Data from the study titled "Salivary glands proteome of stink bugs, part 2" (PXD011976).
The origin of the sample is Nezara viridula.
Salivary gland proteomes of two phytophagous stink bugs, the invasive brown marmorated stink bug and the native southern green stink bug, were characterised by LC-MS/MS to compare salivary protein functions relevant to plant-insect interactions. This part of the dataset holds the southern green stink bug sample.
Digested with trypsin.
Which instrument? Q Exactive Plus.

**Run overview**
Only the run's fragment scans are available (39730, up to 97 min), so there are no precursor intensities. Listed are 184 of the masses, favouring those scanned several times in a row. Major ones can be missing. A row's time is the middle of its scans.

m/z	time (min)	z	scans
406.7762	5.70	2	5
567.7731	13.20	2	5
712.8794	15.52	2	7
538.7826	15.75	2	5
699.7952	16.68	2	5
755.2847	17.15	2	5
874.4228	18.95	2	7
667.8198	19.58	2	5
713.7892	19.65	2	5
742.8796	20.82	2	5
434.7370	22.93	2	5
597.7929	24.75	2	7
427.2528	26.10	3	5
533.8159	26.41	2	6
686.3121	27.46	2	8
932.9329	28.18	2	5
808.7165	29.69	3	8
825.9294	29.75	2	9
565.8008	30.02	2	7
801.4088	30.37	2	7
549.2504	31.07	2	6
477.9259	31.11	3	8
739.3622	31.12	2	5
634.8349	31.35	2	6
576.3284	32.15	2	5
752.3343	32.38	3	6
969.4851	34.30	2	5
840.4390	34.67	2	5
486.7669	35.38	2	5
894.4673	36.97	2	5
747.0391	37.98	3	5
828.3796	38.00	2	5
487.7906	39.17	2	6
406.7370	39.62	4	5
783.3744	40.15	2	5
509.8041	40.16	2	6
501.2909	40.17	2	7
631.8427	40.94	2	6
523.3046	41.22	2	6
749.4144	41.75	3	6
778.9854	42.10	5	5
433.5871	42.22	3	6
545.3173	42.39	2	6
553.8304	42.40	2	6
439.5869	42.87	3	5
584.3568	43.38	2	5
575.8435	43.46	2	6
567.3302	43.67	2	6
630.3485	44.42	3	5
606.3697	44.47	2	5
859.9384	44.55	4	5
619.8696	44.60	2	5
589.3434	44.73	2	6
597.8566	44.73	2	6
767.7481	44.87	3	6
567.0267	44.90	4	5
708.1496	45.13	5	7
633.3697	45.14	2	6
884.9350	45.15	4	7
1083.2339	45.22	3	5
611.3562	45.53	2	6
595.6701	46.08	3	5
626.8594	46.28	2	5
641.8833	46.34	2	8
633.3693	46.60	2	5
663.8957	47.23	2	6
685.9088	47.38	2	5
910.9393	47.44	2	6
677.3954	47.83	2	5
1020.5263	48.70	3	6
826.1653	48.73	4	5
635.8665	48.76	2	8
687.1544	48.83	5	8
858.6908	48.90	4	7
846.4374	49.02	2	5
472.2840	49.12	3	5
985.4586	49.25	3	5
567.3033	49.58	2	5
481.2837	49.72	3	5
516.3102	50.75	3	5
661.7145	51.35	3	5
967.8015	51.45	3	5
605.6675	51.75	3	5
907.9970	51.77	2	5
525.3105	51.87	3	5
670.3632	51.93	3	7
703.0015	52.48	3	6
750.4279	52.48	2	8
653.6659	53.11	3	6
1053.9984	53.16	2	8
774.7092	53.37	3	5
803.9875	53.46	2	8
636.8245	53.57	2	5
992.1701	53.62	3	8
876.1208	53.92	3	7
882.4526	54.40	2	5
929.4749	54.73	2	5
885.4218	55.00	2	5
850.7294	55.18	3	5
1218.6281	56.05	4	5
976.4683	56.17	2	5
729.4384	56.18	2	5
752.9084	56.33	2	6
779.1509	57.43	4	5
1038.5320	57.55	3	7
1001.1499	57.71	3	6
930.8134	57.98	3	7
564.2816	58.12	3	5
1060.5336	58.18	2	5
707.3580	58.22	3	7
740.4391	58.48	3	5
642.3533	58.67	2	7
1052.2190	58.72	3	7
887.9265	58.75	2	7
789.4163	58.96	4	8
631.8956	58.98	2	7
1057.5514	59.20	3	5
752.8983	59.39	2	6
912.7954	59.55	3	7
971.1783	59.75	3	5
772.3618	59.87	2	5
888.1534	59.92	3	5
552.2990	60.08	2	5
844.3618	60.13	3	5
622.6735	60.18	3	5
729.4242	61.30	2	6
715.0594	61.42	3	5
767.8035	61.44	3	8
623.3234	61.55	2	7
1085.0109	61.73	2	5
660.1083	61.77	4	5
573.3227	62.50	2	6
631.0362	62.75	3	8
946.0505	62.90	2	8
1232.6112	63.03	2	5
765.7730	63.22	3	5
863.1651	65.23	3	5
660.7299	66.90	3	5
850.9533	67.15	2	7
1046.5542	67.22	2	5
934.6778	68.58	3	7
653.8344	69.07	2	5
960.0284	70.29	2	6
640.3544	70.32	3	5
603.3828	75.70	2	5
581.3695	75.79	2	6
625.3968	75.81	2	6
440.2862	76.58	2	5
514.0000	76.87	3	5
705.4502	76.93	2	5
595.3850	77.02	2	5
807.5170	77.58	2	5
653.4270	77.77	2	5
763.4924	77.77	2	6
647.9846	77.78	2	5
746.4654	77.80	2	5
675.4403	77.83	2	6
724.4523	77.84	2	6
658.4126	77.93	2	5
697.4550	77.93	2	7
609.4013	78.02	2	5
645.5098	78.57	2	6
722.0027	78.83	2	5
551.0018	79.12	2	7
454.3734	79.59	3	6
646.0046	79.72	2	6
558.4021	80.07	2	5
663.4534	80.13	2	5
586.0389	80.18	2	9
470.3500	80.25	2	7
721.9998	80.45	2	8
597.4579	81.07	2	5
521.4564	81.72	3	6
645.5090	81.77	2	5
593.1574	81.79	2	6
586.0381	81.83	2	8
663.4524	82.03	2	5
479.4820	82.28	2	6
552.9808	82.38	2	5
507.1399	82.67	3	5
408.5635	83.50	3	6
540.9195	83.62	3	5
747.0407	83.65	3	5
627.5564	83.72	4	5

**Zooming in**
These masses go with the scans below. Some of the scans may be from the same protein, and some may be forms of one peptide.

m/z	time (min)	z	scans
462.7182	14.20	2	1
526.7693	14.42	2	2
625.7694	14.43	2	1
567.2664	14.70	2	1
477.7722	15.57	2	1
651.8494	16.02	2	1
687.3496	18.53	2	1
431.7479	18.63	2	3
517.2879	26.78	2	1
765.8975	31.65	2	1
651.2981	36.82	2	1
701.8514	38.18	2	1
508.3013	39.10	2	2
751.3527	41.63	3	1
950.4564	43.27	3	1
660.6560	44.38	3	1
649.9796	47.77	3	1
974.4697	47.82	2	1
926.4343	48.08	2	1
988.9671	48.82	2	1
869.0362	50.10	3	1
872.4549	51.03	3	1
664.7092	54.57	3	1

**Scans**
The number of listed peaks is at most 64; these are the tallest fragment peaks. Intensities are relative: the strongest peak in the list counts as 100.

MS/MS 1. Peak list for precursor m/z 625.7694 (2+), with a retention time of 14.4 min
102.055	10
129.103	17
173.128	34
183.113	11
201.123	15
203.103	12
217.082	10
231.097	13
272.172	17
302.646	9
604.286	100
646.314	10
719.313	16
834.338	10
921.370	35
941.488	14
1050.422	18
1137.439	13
Labelled peaks: immonium E (102.055) | a2 (173.128) | b2-H2O (183.113) | b2 (201.123) | internal SE (217.082) | y5^2+ (302.646) | y5 (604.286) | y6 (719.313) | y7 (834.338) | y8 (921.370) | y9 (1050.422) | y10 (1137.439)
Proposed sequence: LSESDDPNMSR
Confidence: 0.99

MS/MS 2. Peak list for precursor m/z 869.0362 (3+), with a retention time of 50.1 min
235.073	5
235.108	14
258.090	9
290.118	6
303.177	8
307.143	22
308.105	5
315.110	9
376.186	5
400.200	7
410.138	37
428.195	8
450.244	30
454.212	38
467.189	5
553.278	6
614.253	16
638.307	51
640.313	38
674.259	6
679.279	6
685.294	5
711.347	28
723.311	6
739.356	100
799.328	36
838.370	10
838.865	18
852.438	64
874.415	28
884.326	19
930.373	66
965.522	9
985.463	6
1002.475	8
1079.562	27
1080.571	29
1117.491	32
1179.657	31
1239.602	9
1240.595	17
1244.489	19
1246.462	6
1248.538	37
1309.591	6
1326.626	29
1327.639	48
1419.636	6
Labelled peaks: y2-NH3 (290.118) | y2 (307.143) | internal PC[Carbamidomethyl]G (315.110) | internal PC[Carbamidomethyl]GI (428.195) | y3 (454.212) | b4 (467.189) | y4 (553.278) | b5 (614.253) | y5 (640.313) | internal PC[Carbamidomethyl]GIMD (674.259) | b12^2+ (679.279) | b6 (685.294) | y6 (711.347) | b7 (799.328) | y14^2+ (838.370) | y14^2+ 13C (838.865) | y7 (874.415) | b8 (930.373) | y8-NH3 (985.463) | y8 (1002.475) | y9 (1117.491) | b11 (1244.489) | y10 (1248.538)
Proposed sequence: AEHEFANMPC[Carbamidomethyl]GIMDQYASVFC[Carbamidomethyl]K
Confidence: 0.99

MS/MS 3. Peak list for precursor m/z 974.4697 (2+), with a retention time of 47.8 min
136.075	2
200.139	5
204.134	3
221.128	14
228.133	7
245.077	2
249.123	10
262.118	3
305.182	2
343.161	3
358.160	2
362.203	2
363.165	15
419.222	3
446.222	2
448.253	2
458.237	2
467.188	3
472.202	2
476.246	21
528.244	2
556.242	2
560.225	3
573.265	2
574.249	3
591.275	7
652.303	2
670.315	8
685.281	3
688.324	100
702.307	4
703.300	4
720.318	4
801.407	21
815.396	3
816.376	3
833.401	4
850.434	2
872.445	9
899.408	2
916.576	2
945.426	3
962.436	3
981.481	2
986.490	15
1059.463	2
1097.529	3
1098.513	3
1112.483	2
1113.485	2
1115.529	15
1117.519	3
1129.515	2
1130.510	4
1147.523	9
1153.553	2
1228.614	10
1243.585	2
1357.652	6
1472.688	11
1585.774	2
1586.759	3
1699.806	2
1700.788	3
Labelled peaks: internal NL-CO (200.139) | y2 (204.134) | a2 (221.128) | internal NL (228.133) | internal DE (245.077) | b2 (249.123) | internal FN (262.118) | y3 (305.182) | internal NLD (343.161) | internal LDE (358.160) | y4 (362.203) | b3 (363.165) | y5 (419.222) | a4 (448.253) | b4-H2O (458.237) | internal NLDE (472.202) | b4 (476.246) | b5-H2O (573.265) | b5-NH3 (574.249) | b5 (591.275) | y8-H2O (670.315) | y8 (688.324) | b6-H2O (702.307) | b6 (720.318) | y9 (801.407) | b7-H2O (815.396) | b7-NH3 (816.376) | b7 (833.401) | y10 (872.445) | b8 (962.436) | y11 (986.490) | b9-NH3 (1059.463) | y12-H2O (1097.529) | y12 (1115.529) | b10-H2O (1129.515) | b10 (1147.523) | y13 (1228.614) | b11-NH3 (1243.585) | b12 (1357.652) | b13 (1472.688) | y16 (1585.774) | y17 (1699.806)
Proposed sequence: TFNLDELENALPDGGGTGK
Confidence: 0.99

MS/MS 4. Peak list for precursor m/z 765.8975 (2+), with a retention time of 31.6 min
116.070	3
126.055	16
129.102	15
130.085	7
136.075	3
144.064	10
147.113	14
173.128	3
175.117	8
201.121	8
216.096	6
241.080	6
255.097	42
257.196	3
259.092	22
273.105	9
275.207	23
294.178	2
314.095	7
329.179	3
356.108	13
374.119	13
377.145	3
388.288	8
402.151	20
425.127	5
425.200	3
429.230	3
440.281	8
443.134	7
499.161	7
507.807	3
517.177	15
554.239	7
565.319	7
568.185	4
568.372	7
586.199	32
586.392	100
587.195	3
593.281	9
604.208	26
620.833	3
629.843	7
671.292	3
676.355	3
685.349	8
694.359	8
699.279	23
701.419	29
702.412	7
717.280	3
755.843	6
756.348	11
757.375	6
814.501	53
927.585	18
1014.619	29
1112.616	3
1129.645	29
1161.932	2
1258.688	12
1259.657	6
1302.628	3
Labelled peaks: a1 (116.070) | y1-H2O (129.102) | y1-NH3 (130.085) | b1 (144.064) | y1 (147.113) | internal SI-CO (173.128) | internal SI (201.121) | internal EE-H2O (241.080) | b2-H2O (255.097) | y2-H2O (257.196) | internal EE (259.092) | b2 (273.105) | y2 (275.207) | internal EED-H2O (356.108) | internal EED (374.119) | y3 (388.288) | b3 (402.151) | b4-H2O (499.161) | y9^2+ (507.807) | b4 (517.177) | y10^2+ (565.319) | y5-H2O (568.372) | b5-H2O (586.199) | y5 (586.392) | b5 (604.208) | y11-H2O^2+ (620.833) | y11^2+ (629.843) | y12^2+ (694.359) | b6-H2O (699.279) | y6 (701.419) | prec-NH3^2+ (757.375) | y7 (814.501) | y8 (927.585) | y9 (1014.619) | y10-NH3 (1112.616) | y10 (1129.645) | y11 (1258.688)
Proposed sequence: [Acetyl]-TEEDSILDPTIKK
Confidence: 0.99

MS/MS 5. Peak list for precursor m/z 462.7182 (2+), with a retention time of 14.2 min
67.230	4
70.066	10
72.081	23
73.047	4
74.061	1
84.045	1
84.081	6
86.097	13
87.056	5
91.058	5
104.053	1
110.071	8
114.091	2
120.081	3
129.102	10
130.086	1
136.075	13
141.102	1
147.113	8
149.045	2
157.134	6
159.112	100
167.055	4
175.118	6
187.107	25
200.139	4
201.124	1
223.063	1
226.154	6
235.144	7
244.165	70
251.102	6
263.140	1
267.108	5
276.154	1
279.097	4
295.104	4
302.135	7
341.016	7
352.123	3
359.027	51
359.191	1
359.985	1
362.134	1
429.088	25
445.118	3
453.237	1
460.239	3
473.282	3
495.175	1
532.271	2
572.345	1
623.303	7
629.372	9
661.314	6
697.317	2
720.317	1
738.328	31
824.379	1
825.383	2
Labelled peaks: immonium P (70.066) | immonium V (72.081) | immonium T (74.061) | immonium K-NH3 (84.081) | y1-H2O (129.102) | y1-NH3 (130.086) | immonium Y (136.075) | y1 (147.113) | a2 (159.112) | b2 (187.107) | y2-H2O (226.154) | y2 (244.165) | internal DY-CO (251.102) | internal DY (279.097) | b3 (302.135) | y3 (359.191) | y4 (460.239) | internal DYTD (495.175) | y5 (623.303) | y6-H2O (720.317) | y6 (738.328)
Proposed sequence: SVDYTDPK
Confidence: 0.99

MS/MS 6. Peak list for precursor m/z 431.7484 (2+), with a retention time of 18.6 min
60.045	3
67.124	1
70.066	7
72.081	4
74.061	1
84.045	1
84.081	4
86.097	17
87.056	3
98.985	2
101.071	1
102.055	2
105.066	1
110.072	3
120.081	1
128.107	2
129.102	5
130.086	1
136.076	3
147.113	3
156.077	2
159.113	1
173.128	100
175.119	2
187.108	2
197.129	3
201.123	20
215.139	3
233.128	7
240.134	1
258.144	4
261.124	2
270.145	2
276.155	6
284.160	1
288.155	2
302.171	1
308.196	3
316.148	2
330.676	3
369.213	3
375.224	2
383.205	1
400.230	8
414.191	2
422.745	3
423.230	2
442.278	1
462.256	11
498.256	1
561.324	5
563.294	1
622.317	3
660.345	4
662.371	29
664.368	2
Labelled peaks: immonium S (60.045) | immonium V (72.081) | immonium T (74.061) | immonium E-H2O (84.045) | immonium K-NH3 (84.081) | immonium E (102.055) | y1-H2O (129.102) | y1-NH3 (130.086) | y1 (147.113) | internal VS-CO (159.113) | a2 (173.128) | internal VS (187.108) | b2 (201.123) | y2-H2O (258.144) | internal TVS-H2O (270.145) | y2 (276.155) | b3-H2O (284.160) | internal TVS (288.155) | b3 (302.171) | internal SVE (316.148) | y3 (375.224) | prec-H2O^2+ (422.745) | prec-NH3^2+ (423.230) | y4 (462.256) | y5 (561.324) | y6 (662.371)
Proposed sequence: VTTVSVEK
Confidence: 0.99

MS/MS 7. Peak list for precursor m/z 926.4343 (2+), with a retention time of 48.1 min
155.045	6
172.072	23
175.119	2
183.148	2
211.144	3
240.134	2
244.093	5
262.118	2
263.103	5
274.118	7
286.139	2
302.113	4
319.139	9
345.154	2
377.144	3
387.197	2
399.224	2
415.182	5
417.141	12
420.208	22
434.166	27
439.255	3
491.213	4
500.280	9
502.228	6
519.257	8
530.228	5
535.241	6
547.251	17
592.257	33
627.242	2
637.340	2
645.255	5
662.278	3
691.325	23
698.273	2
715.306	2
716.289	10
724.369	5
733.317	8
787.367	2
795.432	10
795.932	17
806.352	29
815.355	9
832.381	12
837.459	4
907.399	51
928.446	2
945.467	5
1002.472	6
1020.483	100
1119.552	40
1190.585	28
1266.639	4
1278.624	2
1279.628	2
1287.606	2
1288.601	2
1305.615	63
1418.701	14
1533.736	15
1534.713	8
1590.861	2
Labelled peaks: b2-NH3 (155.045) | b2 (172.072) | internal NF (262.118) | internal FD (263.103) | internal DAV (286.139) | b3-NH3 (302.113) | b3 (319.139) | internal NFD (377.144) | internal IDAV (399.224) | internal DIDA (415.182) | b4-NH3 (417.141) | y4 (420.208) | b4 (434.166) | internal FDID (491.213) | y10-NH3^2+ (502.228) | a5 (519.257) | b5-NH3 (530.228) | y5 (535.241) | b5 (547.251) | y6 (592.257) | b6-NH3 (645.255) | b6 (662.278) | y7 (691.325) | b7-H2O (715.306) | b7-NH3 (716.289) | b7 (733.317) | y8 (806.352) | b8-NH3 (815.355) | b8 (832.381) | y9 (907.399) | b9-NH3 (928.446) | b9 (945.467) | y10-H2O (1002.472) | y10 (1020.483) | y11 (1119.552) | y12 (1190.585) | y13-H2O (1287.606) | y13-H2O 13C (1288.601) | y13 (1305.615) | y14 (1418.701) | y15 (1533.736)
Proposed sequence: GNFDIDAVLTDVGDGSEK
Confidence: 0.99

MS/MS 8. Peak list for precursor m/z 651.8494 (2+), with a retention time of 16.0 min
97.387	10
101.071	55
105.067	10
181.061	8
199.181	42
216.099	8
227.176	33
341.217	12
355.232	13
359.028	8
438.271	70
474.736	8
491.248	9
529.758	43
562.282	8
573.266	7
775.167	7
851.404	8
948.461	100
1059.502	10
Labelled peaks: immonium Q (101.071) | a2 (199.181) | internal SQ (216.099) | b2 (227.176) | b3 (355.232) | y9^2+ (474.736) | y4 (491.248) | y10-H2O^2+ (529.758) | y5 (562.282) | y8 (851.404) | y9 (948.461) | y10-NH3 (1059.502)
Proposed sequence: LIQPSTTASQEK
Confidence: 0.90

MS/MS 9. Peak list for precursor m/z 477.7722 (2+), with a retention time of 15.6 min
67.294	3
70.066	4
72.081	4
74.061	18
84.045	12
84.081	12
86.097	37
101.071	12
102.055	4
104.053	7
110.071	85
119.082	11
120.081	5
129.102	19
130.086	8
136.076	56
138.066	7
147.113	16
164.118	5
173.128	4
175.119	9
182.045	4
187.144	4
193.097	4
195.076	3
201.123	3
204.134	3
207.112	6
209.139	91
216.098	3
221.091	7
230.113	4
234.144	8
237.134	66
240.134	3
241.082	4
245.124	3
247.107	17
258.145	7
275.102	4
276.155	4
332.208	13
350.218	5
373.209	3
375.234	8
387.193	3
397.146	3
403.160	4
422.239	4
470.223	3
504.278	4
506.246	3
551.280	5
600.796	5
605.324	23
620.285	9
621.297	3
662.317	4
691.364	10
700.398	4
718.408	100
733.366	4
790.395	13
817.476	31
Labelled peaks: immonium V (72.081) | immonium T (74.061) | immonium E-H2O (84.045) | immonium L/I (86.097) | immonium E (102.055) | immonium H (110.071) | internal IS-CO (173.128) | y1 (175.119) | internal IS (201.123) | a2 (209.139) | b2 (237.134) | y2-NH3 (245.124) | b3-H2O (332.208) | b3 (350.218) | y3 (375.234) | y4 (504.278) | y5 (605.324) | y6-H2O (700.398) | y6 (718.408) | y7 (817.476)
Proposed sequence: HVITEISR
Confidence: 0.99

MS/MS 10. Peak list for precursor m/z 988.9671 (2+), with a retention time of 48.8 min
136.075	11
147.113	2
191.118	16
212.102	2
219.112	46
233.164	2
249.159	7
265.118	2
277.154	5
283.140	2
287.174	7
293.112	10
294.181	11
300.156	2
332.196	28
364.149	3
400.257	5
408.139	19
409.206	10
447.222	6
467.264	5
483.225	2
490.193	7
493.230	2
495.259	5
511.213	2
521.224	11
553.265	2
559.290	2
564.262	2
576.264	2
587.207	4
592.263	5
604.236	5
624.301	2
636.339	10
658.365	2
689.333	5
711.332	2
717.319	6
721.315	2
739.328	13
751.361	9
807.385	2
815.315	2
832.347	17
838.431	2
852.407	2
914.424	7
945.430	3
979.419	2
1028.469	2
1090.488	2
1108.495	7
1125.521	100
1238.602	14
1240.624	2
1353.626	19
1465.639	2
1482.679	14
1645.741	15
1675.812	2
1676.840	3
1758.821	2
Labelled peaks: immonium Y (136.075) | y1 (147.113) | a2 (191.118) | internal PN (212.102) | b2 (219.112) | internal YE-CO (265.118) | y2-NH3 (277.154) | internal YE (293.112) | y2 (294.181) | b3 (332.196) | internal YED (408.139) | y3 (409.206) | a4 (467.264) | internal PNYD (490.193) | b4 (495.259) | internal IYED (521.224) | internal FIYE (553.265) | internal PNYDN (604.236) | b5 (624.301) | y5 (636.339) | a6 (711.332) | internal PNYDNI (717.319) | b6-H2O (721.315) | b6 (739.328) | y6 (751.361) | b7 (852.407) | y7 (914.424) | y8 (1028.469) | y9-NH3 (1108.495) | y9 (1125.521) | y10 (1238.602) | y11 (1353.626) | y12-NH3 (1465.639) | y12 (1482.679) | y13 (1645.741) | y14 (1758.821)
Proposed sequence: AFIYEDLPNYDNIDFK
Confidence: 0.99

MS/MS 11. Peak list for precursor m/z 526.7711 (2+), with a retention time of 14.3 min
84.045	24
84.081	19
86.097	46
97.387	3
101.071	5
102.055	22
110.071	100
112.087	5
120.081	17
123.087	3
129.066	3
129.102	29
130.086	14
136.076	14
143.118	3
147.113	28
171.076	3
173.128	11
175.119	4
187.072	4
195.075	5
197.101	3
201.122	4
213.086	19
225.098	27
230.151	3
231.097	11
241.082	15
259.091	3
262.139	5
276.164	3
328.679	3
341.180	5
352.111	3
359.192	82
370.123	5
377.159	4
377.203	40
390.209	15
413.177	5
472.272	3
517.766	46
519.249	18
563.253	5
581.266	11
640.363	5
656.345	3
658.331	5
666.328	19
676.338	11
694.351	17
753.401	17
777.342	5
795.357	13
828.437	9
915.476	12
Labelled peaks: immonium K-NH3 (84.081) | immonium L/I (86.097) | immonium H (110.071) | y1-H2O (129.102) | y1-NH3 (130.086) | y1 (147.113) | a2 (197.101) | internal PD (213.086) | b2 (225.098) | y2 (262.139) | y3-H2O (341.180) | y3 (359.192) | b4 (413.177) | y4 (472.272) | prec-H2O^2+ (517.766) | b6-H2O (563.253) | b6 (581.266) | y6 (640.363) | b7-H2O (676.338) | b7 (694.351) | y8 (828.437) | y9 (915.476)
Proposed sequence: HSSTPALPDK
Confidence: 0.99

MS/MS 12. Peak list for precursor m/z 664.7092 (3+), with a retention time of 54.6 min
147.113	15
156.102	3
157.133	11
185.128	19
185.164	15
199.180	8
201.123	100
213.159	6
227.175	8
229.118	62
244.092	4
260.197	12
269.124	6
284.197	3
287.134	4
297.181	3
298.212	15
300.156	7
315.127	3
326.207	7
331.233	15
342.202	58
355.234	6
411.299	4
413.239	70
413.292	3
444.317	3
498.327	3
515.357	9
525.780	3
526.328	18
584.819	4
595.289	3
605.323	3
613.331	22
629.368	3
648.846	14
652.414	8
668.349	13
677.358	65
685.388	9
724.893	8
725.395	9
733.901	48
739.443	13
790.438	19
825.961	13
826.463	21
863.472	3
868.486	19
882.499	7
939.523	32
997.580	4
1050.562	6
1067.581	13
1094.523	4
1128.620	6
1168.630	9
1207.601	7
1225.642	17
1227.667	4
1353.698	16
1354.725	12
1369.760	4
Labelled peaks: y1 (147.113) | internal LA-CO (157.133) | internal LA (185.128) | internal IL-CO (199.180) | a2 (201.123) | internal IL (227.175) | b2 (229.118) | y2 (260.197) | internal GTQ-H2O (269.124) | internal ILG (284.197) | internal GTQ (287.134) | internal ILA (298.212) | y3 (331.233) | b3 (342.202) | internal AILG (355.234) | internal ILAI (411.299) | b4 (413.239) | y4 (444.317) | y5-NH3 (498.327) | y5 (515.357) | y10-NH3^2+ (525.780) | y11^2+ (584.819) | y12^2+ (613.331) | y13^2+ (648.846) | y6 (652.414) | y14-H2O^2+ (668.349) | y14^2+ (677.358) | y15-H2O^2+ (724.893) | y15-H2O^2+ 13C (725.395) | y15^2+ (733.901) | y7 (739.443) | y16^2+ (790.438) | y17^2+ (825.961) | y17^2+ 13C (826.463) | y8 (868.486) | y18^2+ (882.499) | y9 (939.523) | y10-NH3 (1050.562) | y10 (1067.581) | y11 (1168.630) | y12 (1225.642) | y14 (1353.698)
Proposed sequence: DILAILGAGTQAESHALALK
Confidence: 0.99

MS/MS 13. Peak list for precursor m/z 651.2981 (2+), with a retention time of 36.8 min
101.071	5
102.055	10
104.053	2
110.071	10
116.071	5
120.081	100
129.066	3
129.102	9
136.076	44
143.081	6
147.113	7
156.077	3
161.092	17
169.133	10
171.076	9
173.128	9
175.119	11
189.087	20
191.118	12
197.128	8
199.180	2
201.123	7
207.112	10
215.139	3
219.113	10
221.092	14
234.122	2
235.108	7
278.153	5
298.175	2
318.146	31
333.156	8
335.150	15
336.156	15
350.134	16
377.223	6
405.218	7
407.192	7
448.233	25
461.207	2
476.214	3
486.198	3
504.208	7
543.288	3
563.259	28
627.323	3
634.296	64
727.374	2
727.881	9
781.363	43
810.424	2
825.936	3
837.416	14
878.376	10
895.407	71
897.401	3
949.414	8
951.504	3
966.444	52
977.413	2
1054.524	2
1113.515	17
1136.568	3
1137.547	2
Labelled peaks: immonium F (120.081) | a2 (161.092) | b2-H2O (171.076) | y1 (175.119) | b2 (189.087) | internal FA-CO (191.118) | internal SF-CO (207.112) | internal FA (219.113) | internal SF (235.108) | b3-H2O (318.146) | internal FAN (333.156) | y2 (335.150) | b3 (336.156) | b4 (407.192) | y3 (448.233) | b5-NH3 (504.208) | y4 (563.259) | y5 (634.296) | y6 (781.363) | y7-NH3 (878.376) | y7 (895.407) | y8-NH3 (949.414) | y8 (966.444) | y9 (1113.515)
Proposed sequence: TSFANFADIC[Carbamidomethyl]R
Confidence: 0.99

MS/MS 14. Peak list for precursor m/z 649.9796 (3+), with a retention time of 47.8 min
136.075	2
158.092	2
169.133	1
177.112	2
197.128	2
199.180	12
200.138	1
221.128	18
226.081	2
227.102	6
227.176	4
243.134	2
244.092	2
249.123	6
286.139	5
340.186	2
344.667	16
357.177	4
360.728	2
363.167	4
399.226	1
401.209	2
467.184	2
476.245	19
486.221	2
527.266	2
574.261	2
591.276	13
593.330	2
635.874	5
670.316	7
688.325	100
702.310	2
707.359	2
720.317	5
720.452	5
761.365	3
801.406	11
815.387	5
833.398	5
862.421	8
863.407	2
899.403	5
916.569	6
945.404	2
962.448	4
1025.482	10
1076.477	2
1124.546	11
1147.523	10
Same neutral mass as scan 3, in a different charge state and at about the same time. Shared peaks include that scan's b4, b5, b6, b7, b8, b10, y8 and y9.
Labelled peaks: a2 (221.128) | internal EN-H2O (226.081) | internal EL (243.134) | internal EN (244.092) | b2 (249.123) | y8^2+ (344.667) | internal LEN (357.177) | b3 (363.167) | y9^2+ (401.209) | b4 (476.245) | internal ELEN (486.221) | b5-NH3 (574.261) | b5 (591.276) | y8-H2O (670.316) | y8 (688.325) | b6-H2O (702.310) | b6 (720.317) | y9 (801.406) | b7-H2O (815.387) | b7 (833.398) | b8-NH3 (945.404) | b8 (962.448) | b9 (1076.477) | b10 (1147.523)
Proposed sequence: TFNLDELENALPDGGGTGK
Confidence: 0.99

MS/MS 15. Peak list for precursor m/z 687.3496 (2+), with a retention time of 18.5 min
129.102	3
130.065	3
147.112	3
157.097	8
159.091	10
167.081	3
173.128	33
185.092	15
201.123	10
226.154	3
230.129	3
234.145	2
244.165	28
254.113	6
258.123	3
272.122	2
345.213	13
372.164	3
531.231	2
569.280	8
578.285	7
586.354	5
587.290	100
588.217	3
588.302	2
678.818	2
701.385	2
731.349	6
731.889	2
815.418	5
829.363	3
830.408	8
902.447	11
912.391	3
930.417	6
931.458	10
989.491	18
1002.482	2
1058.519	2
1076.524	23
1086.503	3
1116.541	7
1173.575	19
Labelled peaks: y1-H2O (129.102) | y1 (147.112) | internal PS-CO (157.097) | internal PS-H2O (167.081) | a2 (173.128) | internal PS (185.092) | b2 (201.123) | y2-H2O (226.154) | y2 (244.165) | internal PSS-H2O (254.113) | internal PSS (272.122) | y3 (345.213) | y11-H2O^2+ (578.285) | y5 (586.354) | y11^2+ (587.290) | y6 (701.385) | y7 (815.418) | y8 (902.447) | y9 (989.491) | y10-H2O (1058.519) | y10 (1076.524) | y11 (1173.575)
Proposed sequence: SLPSSSNDQITPK
Confidence: 0.99

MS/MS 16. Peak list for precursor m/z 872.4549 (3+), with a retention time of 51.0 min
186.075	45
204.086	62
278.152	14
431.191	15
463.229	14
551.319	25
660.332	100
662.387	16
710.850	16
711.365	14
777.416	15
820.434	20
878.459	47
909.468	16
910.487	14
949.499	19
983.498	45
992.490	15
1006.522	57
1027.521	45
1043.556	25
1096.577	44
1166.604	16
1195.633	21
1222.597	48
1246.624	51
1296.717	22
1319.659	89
Labelled peaks: y2 (278.152) | b4 (463.229) | y13^2+ (660.332) | y6 (662.387) | y14^2+ (710.850) | y7 (777.416) | b7 (820.434) | y8 (878.459) | y9 (949.499) | b8 (983.498) | y10 (1006.522) | b9 (1096.577) | y12 (1222.597) | y13 (1319.659)
Proposed sequence: YKGNPLFYIVTPSEGATDATLVMK
Confidence: 0.99

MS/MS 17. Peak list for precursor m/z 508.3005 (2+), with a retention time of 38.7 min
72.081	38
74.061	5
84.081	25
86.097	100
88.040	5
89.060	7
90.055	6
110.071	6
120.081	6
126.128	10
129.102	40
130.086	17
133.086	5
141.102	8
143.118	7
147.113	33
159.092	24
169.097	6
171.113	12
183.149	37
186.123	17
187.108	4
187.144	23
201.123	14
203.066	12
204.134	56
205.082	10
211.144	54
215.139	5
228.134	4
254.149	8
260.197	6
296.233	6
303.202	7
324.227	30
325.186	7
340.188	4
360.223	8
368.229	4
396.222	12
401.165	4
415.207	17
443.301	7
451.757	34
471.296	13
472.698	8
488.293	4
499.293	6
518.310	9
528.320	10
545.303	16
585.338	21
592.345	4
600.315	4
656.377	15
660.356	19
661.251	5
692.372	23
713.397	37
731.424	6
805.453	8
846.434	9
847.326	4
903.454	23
Labelled peaks: none
Proposed sequence: not identified

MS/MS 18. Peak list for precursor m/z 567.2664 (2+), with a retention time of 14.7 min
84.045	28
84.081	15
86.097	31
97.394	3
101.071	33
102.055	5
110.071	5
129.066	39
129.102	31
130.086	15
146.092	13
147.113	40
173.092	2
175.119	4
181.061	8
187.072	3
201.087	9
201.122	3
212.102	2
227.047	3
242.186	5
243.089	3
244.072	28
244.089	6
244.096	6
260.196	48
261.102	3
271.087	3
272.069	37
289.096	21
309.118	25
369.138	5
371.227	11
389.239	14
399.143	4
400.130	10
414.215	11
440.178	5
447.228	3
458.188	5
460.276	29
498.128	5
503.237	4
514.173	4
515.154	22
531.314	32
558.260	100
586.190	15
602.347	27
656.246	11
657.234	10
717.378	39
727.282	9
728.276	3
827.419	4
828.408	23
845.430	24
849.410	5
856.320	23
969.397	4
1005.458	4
Labelled peaks: immonium E-H2O (84.045) | immonium K-NH3 (84.081) | immonium L/I (86.097) | a1 (101.071) | immonium E (102.055) | y1-H2O (129.102) | y1-NH3 (130.086) | y1 (147.113) | internal AE-CO (173.092) | internal DA (187.072) | internal AE (201.087) | y2-H2O (242.186) | y2 (260.196) | a2 (261.102) | b2-H2O (271.087) | b2-NH3 (272.069) | b2 (289.096) | y3-H2O (371.227) | y3 (389.239) | b3-H2O (399.143) | b3-NH3 (400.130) | y8-H2O^2+ (414.215) | y4 (460.276) | y9^2+ (503.237) | b4-H2O (514.173) | b4-NH3 (515.154) | y5 (531.314) | prec-H2O^2+ (558.260) | b5-NH3 (586.190) | y6 (602.347) | b6-H2O (656.246) | b6-NH3 (657.234) | y7 (717.378) | b7-H2O (727.282) | y8-H2O (827.419) | y8-NH3 (828.408) | y8 (845.430) | b8-H2O (856.320) | y9 (1005.458)
Proposed sequence: QC[Carbamidomethyl]QDAAAELK
Confidence: 0.99

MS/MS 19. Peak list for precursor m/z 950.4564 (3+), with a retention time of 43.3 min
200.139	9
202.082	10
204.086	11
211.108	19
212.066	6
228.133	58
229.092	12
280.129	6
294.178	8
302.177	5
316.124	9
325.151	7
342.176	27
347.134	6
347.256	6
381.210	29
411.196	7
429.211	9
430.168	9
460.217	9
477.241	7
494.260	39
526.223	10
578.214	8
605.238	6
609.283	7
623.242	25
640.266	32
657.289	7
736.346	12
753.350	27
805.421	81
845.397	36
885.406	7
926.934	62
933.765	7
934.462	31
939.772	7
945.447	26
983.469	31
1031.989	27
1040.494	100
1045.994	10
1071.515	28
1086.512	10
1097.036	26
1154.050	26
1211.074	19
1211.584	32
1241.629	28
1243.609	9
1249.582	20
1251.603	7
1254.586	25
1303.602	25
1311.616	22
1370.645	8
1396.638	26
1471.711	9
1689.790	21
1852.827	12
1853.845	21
Labelled peaks: a2 (200.139) | internal NS (202.082) | b2-NH3 (211.108) | b2 (228.133) | internal NN (229.092) | y2 (294.178) | internal NNS (316.124) | b3-NH3 (325.151) | b3 (342.176) | y3 (381.210) | b4-H2O (411.196) | b4 (429.211) | internal NNSN (430.168) | internal LHEP (477.241) | b5-NH3 (526.223) | b6-NH3 (640.266) | b6 (657.289) | b7-NH3 (753.350) | y7 (805.421) | y15^2+ (845.397) | y16^2+ (926.934) | y8 (934.462) | y17^2+ (983.469) | y18-NH3^2+ (1031.989) | y18^2+ (1040.494) | y9 (1071.515) | y19^2+ (1097.036) | y20^2+ (1154.050) | y21^2+ (1211.074) | y21^2+ 13C (1211.584) | y11 (1241.629) | y22^2+ (1254.586) | y23^2+ (1311.616) | y12 (1370.645) | y13 (1471.711) | y15 (1689.790) | y16 (1852.827) | y16 13C (1853.845)
Proposed sequence: LNNSNNINIYSMTEGLHEPNNVSFK
Confidence: 0.99

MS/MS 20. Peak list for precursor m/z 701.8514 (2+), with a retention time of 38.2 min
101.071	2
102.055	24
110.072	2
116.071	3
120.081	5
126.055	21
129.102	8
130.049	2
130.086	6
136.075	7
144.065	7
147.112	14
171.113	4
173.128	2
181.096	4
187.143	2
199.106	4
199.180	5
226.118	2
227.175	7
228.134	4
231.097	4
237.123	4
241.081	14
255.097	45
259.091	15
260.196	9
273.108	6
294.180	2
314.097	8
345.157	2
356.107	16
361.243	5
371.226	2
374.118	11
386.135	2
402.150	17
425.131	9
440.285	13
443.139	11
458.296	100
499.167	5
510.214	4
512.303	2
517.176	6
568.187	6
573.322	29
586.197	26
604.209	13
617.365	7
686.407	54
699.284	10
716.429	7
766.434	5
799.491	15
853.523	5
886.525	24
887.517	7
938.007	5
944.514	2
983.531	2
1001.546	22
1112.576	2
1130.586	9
Relative to scan 4, this peptide measures about 128.09 Da lighter. Shared peaks include scan 4's b1, b2, b3, b4, b5 and y1. Moved by the same mass: that scan's y3 to 260.196 (y2 here), y5 to 458.296 (y4 here), y6 to 573.322 (y5 here), y7 to 686.407 (y6 here), y8 to 799.491 (y7 here).
Labelled peaks: immonium E (102.055) | a1 (116.071) | y1-H2O (129.102) | y1-NH3 (130.086) | b1 (144.065) | y1 (147.112) | internal PT-CO (171.113) | internal PT-H2O (181.096) | internal PT (199.106) | internal IL-CO (199.180) | internal IL (227.175) | internal EE-CO (231.097) | internal EE-H2O (241.081) | b2-H2O (255.097) | internal EE (259.091) | y2 (260.196) | b2 (273.108) | internal EED-H2O (356.107) | y3 (361.243) | internal EED (374.118) | b3 (402.150) | y4-H2O (440.285) | y4 (458.296) | b4-H2O (499.167) | b4 (517.176) | y5 (573.322) | b5-H2O (586.197) | b5 (604.209) | y6 (686.407) | b6-H2O (699.284) | y7 (799.491) | y8 (886.525) | y9-H2O (983.531) | y9 (1001.546) | y10-H2O (1112.576) | y10 (1130.586)
Proposed sequence: [Acetyl]-TEEDSILDPTIK
Confidence: 0.99

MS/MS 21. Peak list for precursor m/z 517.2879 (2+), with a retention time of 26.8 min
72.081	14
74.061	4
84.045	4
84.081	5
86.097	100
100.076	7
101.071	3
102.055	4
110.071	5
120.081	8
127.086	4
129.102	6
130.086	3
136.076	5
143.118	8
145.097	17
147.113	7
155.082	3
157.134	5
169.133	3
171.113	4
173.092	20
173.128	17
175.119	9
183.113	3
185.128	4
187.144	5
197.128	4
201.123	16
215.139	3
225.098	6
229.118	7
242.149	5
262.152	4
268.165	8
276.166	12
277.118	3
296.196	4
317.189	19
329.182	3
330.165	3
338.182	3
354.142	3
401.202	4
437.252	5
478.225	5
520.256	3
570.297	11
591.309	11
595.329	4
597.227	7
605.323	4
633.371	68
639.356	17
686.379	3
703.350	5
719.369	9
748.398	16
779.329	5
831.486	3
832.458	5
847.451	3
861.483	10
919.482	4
Labelled peaks: immonium V (72.081) | immonium T (74.061) | immonium L/I (86.097) | immonium Y (136.076) | a2 (145.097) | b2-H2O (155.082) | internal PV-CO (169.133) | b2 (173.092) | y1 (175.119) | internal TL-CO (187.144) | internal PV (197.128) | internal TL (215.139) | internal LD (229.118) | b3-H2O (268.165) | internal PVV (296.196) | y5^2+ (317.189) | internal TLD (330.165) | y2 (338.182) | b4 (401.202) | y3 (437.252) | y5 (633.371) | y6 (748.398) | y7 (861.483)
Proposed sequence: ATLDPVVYR
Confidence: 0.99
Another precursor seems to contribute: LSIQLSDTR [z=2] - b2 (201.123) | y2 (276.166) | y4 (478.225) | y5 (591.309) | y6 (719.369) | y8 (919.482)

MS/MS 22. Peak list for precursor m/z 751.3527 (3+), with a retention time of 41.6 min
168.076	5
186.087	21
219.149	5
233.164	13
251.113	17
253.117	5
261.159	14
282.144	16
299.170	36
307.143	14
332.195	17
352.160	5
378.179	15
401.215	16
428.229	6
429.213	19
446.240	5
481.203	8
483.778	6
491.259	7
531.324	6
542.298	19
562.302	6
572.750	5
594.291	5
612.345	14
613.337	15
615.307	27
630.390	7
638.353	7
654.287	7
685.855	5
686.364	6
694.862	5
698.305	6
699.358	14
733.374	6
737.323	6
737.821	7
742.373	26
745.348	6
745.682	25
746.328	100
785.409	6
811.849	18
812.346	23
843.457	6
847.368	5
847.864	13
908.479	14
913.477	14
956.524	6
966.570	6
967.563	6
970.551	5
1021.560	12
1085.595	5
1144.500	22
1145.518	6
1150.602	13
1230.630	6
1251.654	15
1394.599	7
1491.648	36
Labelled peaks: b2-H2O (168.076) | b2 (186.087) | internal LF-CO (233.164) | internal LF (261.159) | b3-NH3 (282.144) | b3 (299.170) | y2 (307.143) | internal FLA (332.195) | y3 (378.179) | b4-H2O (428.229) | b4-NH3 (429.213) | b4 (446.240) | y4 (491.259) | b5-NH3 (542.298) | y5 (562.302) | y10^2+ (572.750) | b6-H2O (612.345) | b6-NH3 (613.337) | y11^2+ (654.287) | y6 (699.358) | y13-H2O^2+ (737.323) | y13-NH3^2+ (737.821) | prec-H2O^3+ (745.348) | prec-NH3^3+ (745.682) | y13^2+ (746.328) | y14^2+ (811.849) | y14^2+ 13C (812.346) | y15^2+ (847.368) | y10 (1144.500) | y12 (1394.599) | y13 (1491.648)
Proposed sequence: QGLFLAMPSYSENDHALAC[Carbamidomethyl]K
Confidence: 0.99

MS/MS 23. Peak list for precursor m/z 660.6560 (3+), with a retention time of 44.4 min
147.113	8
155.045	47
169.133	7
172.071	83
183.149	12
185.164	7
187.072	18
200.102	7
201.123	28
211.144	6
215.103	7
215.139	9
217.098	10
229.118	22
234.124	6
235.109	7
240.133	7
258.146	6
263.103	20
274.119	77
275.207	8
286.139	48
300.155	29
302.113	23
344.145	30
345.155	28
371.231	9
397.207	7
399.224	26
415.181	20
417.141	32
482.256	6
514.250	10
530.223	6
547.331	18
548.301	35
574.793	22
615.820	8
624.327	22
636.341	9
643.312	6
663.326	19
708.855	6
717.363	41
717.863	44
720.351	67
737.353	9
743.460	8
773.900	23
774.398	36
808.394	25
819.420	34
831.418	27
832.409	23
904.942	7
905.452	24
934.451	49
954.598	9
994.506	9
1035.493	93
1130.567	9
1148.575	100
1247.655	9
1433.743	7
Compared with scan 7, the neutral mass is about 128.09 Da heavier. Recurring here: scan 7's b2. Moved by the same mass: that scan's y4 to 548.301 (y5 here), y5 to 663.326 (y6 here), y6 to 720.351 (y7 here), y7 to 819.420 (y8 here), y8 to 934.451 (y9 here).
Labelled peaks: y1 (147.113) | b2-NH3 (155.045) | b2 (172.071) | internal DA (187.072) | internal DI-CO (201.123) | internal DV (215.103) | internal LT (215.139) | internal DI (229.118) | internal FD-CO (235.109) | internal EK-H2O (240.133) | internal EK (258.146) | internal FD (263.103) | y2 (275.207) | internal DAV (286.139) | internal IDA (300.155) | b3-NH3 (302.113) | internal DID (344.145) | internal IDAV (399.224) | internal DIDA (415.181) | b4-NH3 (417.141) | b5-NH3 (530.223) | y5 (548.301) | y11^2+ (574.793) | y12-NH3^2+ (615.820) | y12^2+ (624.327) | y6 (663.326) | y14-NH3^2+ (708.855) | y14^2+ (717.363) | y14^2+ 13C (717.863) | y7 (720.351) | y15^2+ (773.900) | y15^2+ 13C (774.398) | y8 (819.420) | y16^2+ (831.418) | y17^2+ (904.942) | y9 (934.451) | y10 (1035.493) | y11-H2O (1130.567) | y11 (1148.575) | y12 (1247.655)
Proposed sequence: GNFDIDAVLTDVGDGSEKK
Confidence: 0.99

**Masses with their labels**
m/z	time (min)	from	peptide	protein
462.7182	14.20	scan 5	SVDYTDPK	Galactokinase (A0A9P0HC32)
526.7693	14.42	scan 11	HSSTPALPDK	FHA domain-containing protein (A0A9P0HMF9)
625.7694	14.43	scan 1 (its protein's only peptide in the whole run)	LSESDDPNMSR	VWFC domain-containing protein (A0A9P0HKX9) (rests on one peptide)
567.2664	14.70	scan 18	QC[Carbamidomethyl]QDAAAELK	Galactokinase (A0A9P0HC32)
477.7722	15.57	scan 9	HVITEISR	Galactokinase (A0A9P0HC32)
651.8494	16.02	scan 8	LIQPSTTASQEK	FHA domain-containing protein (A0A9P0HMF9)
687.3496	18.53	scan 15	SLPSSSNDQITPK	FHA domain-containing protein (A0A9P0HMF9)
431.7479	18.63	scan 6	VTTVSVEK	FHA domain-containing protein (A0A9P0HMF9)
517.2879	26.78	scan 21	ATLDPVVYR	Galactokinase (A0A9P0HC32)
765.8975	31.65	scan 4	[Acetyl]-TEEDSILDPTIKK	Eukaryotic translation initiation factor 2 subunit 2 (A0A9P0E4G5)
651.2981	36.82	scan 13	TSFANFADIC[Carbamidomethyl]R	Eukaryotic translation initiation factor 2 subunit 2 (A0A9P0E4G5)
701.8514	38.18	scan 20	[Acetyl]-TEEDSILDPTIK	Eukaryotic translation initiation factor 2 subunit 2 (A0A9P0E4G5)
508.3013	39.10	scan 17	unassigned	-
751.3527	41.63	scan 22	QGLFLAMPSYSENDHALAC[Carbamidomethyl]K	Ketimine reductase mu-crystallin (A0A9P0MLE1)
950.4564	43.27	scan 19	LNNSNNINIYSMTEGLHEPNNVSFK	Galactokinase (A0A9P0HC32)
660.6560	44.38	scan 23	GNFDIDAVLTDVGDGSEKK	Eukaryotic translation initiation factor 2 subunit 2 (A0A9P0E4G5)
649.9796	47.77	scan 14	TFNLDELENALPDGGGTGK	Eukaryotic translation initiation factor 2 subunit 2 (A0A9P0E4G5)
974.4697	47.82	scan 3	TFNLDELENALPDGGGTGK	Eukaryotic translation initiation factor 2 subunit 2 (A0A9P0E4G5)
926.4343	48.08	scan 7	GNFDIDAVLTDVGDGSEK	Eukaryotic translation initiation factor 2 subunit 2 (A0A9P0E4G5)
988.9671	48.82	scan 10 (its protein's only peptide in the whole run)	AFIYEDLPNYDNIDFK	Selenoprotein M (A0A9P0MUS9) (rests on one peptide)
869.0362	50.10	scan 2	AEHEFANMPC[Carbamidomethyl]GIMDQYASVFC[Carbamidomethyl]K	Galactokinase (A0A9P0HC32)
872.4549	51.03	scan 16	YKGNPLFYIVTPSEGATDATLVMK	Galactokinase (A0A9P0HC32)
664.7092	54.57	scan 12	DILAILGAGTQAESHALALK	Ketimine reductase mu-crystallin (A0A9P0MLE1)

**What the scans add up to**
- Scans 2, 5, 9, 16, 18, 19 and 21: 7 peptides of Galactokinase (NEZAVI_LOCUS8969, A0A9P0HC32). These scans cover residues 66-90, 170-191, 207-214, 239-248, 265-273, 277-284 and 369-392 of its 403 residues.
- Scans 3, 4, 7, 13, 14, 20 and 23: 6 peptides of Eukaryotic translation initiation factor 2 subunit 2 (NEZAVI_LOCUS1856, A0A9P0E4G5). These scans cover residues 2-14, 21-58 and 167-177 of its 283 residues.
- Scans 6, 8, 11 and 15: 4 peptides of FHA domain-containing protein (NEZAVI_LOCUS13663, A0A9P0HMF9). These scans cover residues 472-483, 1241-1253, 1283-1292 and 2076-2083 of its 2422 residues.
- Scans 12 and 22: 2 peptides of Ketimine reductase mu-crystallin (NEZAVI_LOCUS9562, A0A9P0MLE1). These scans cover residues 53-72 and 133-152 of its 312 residues.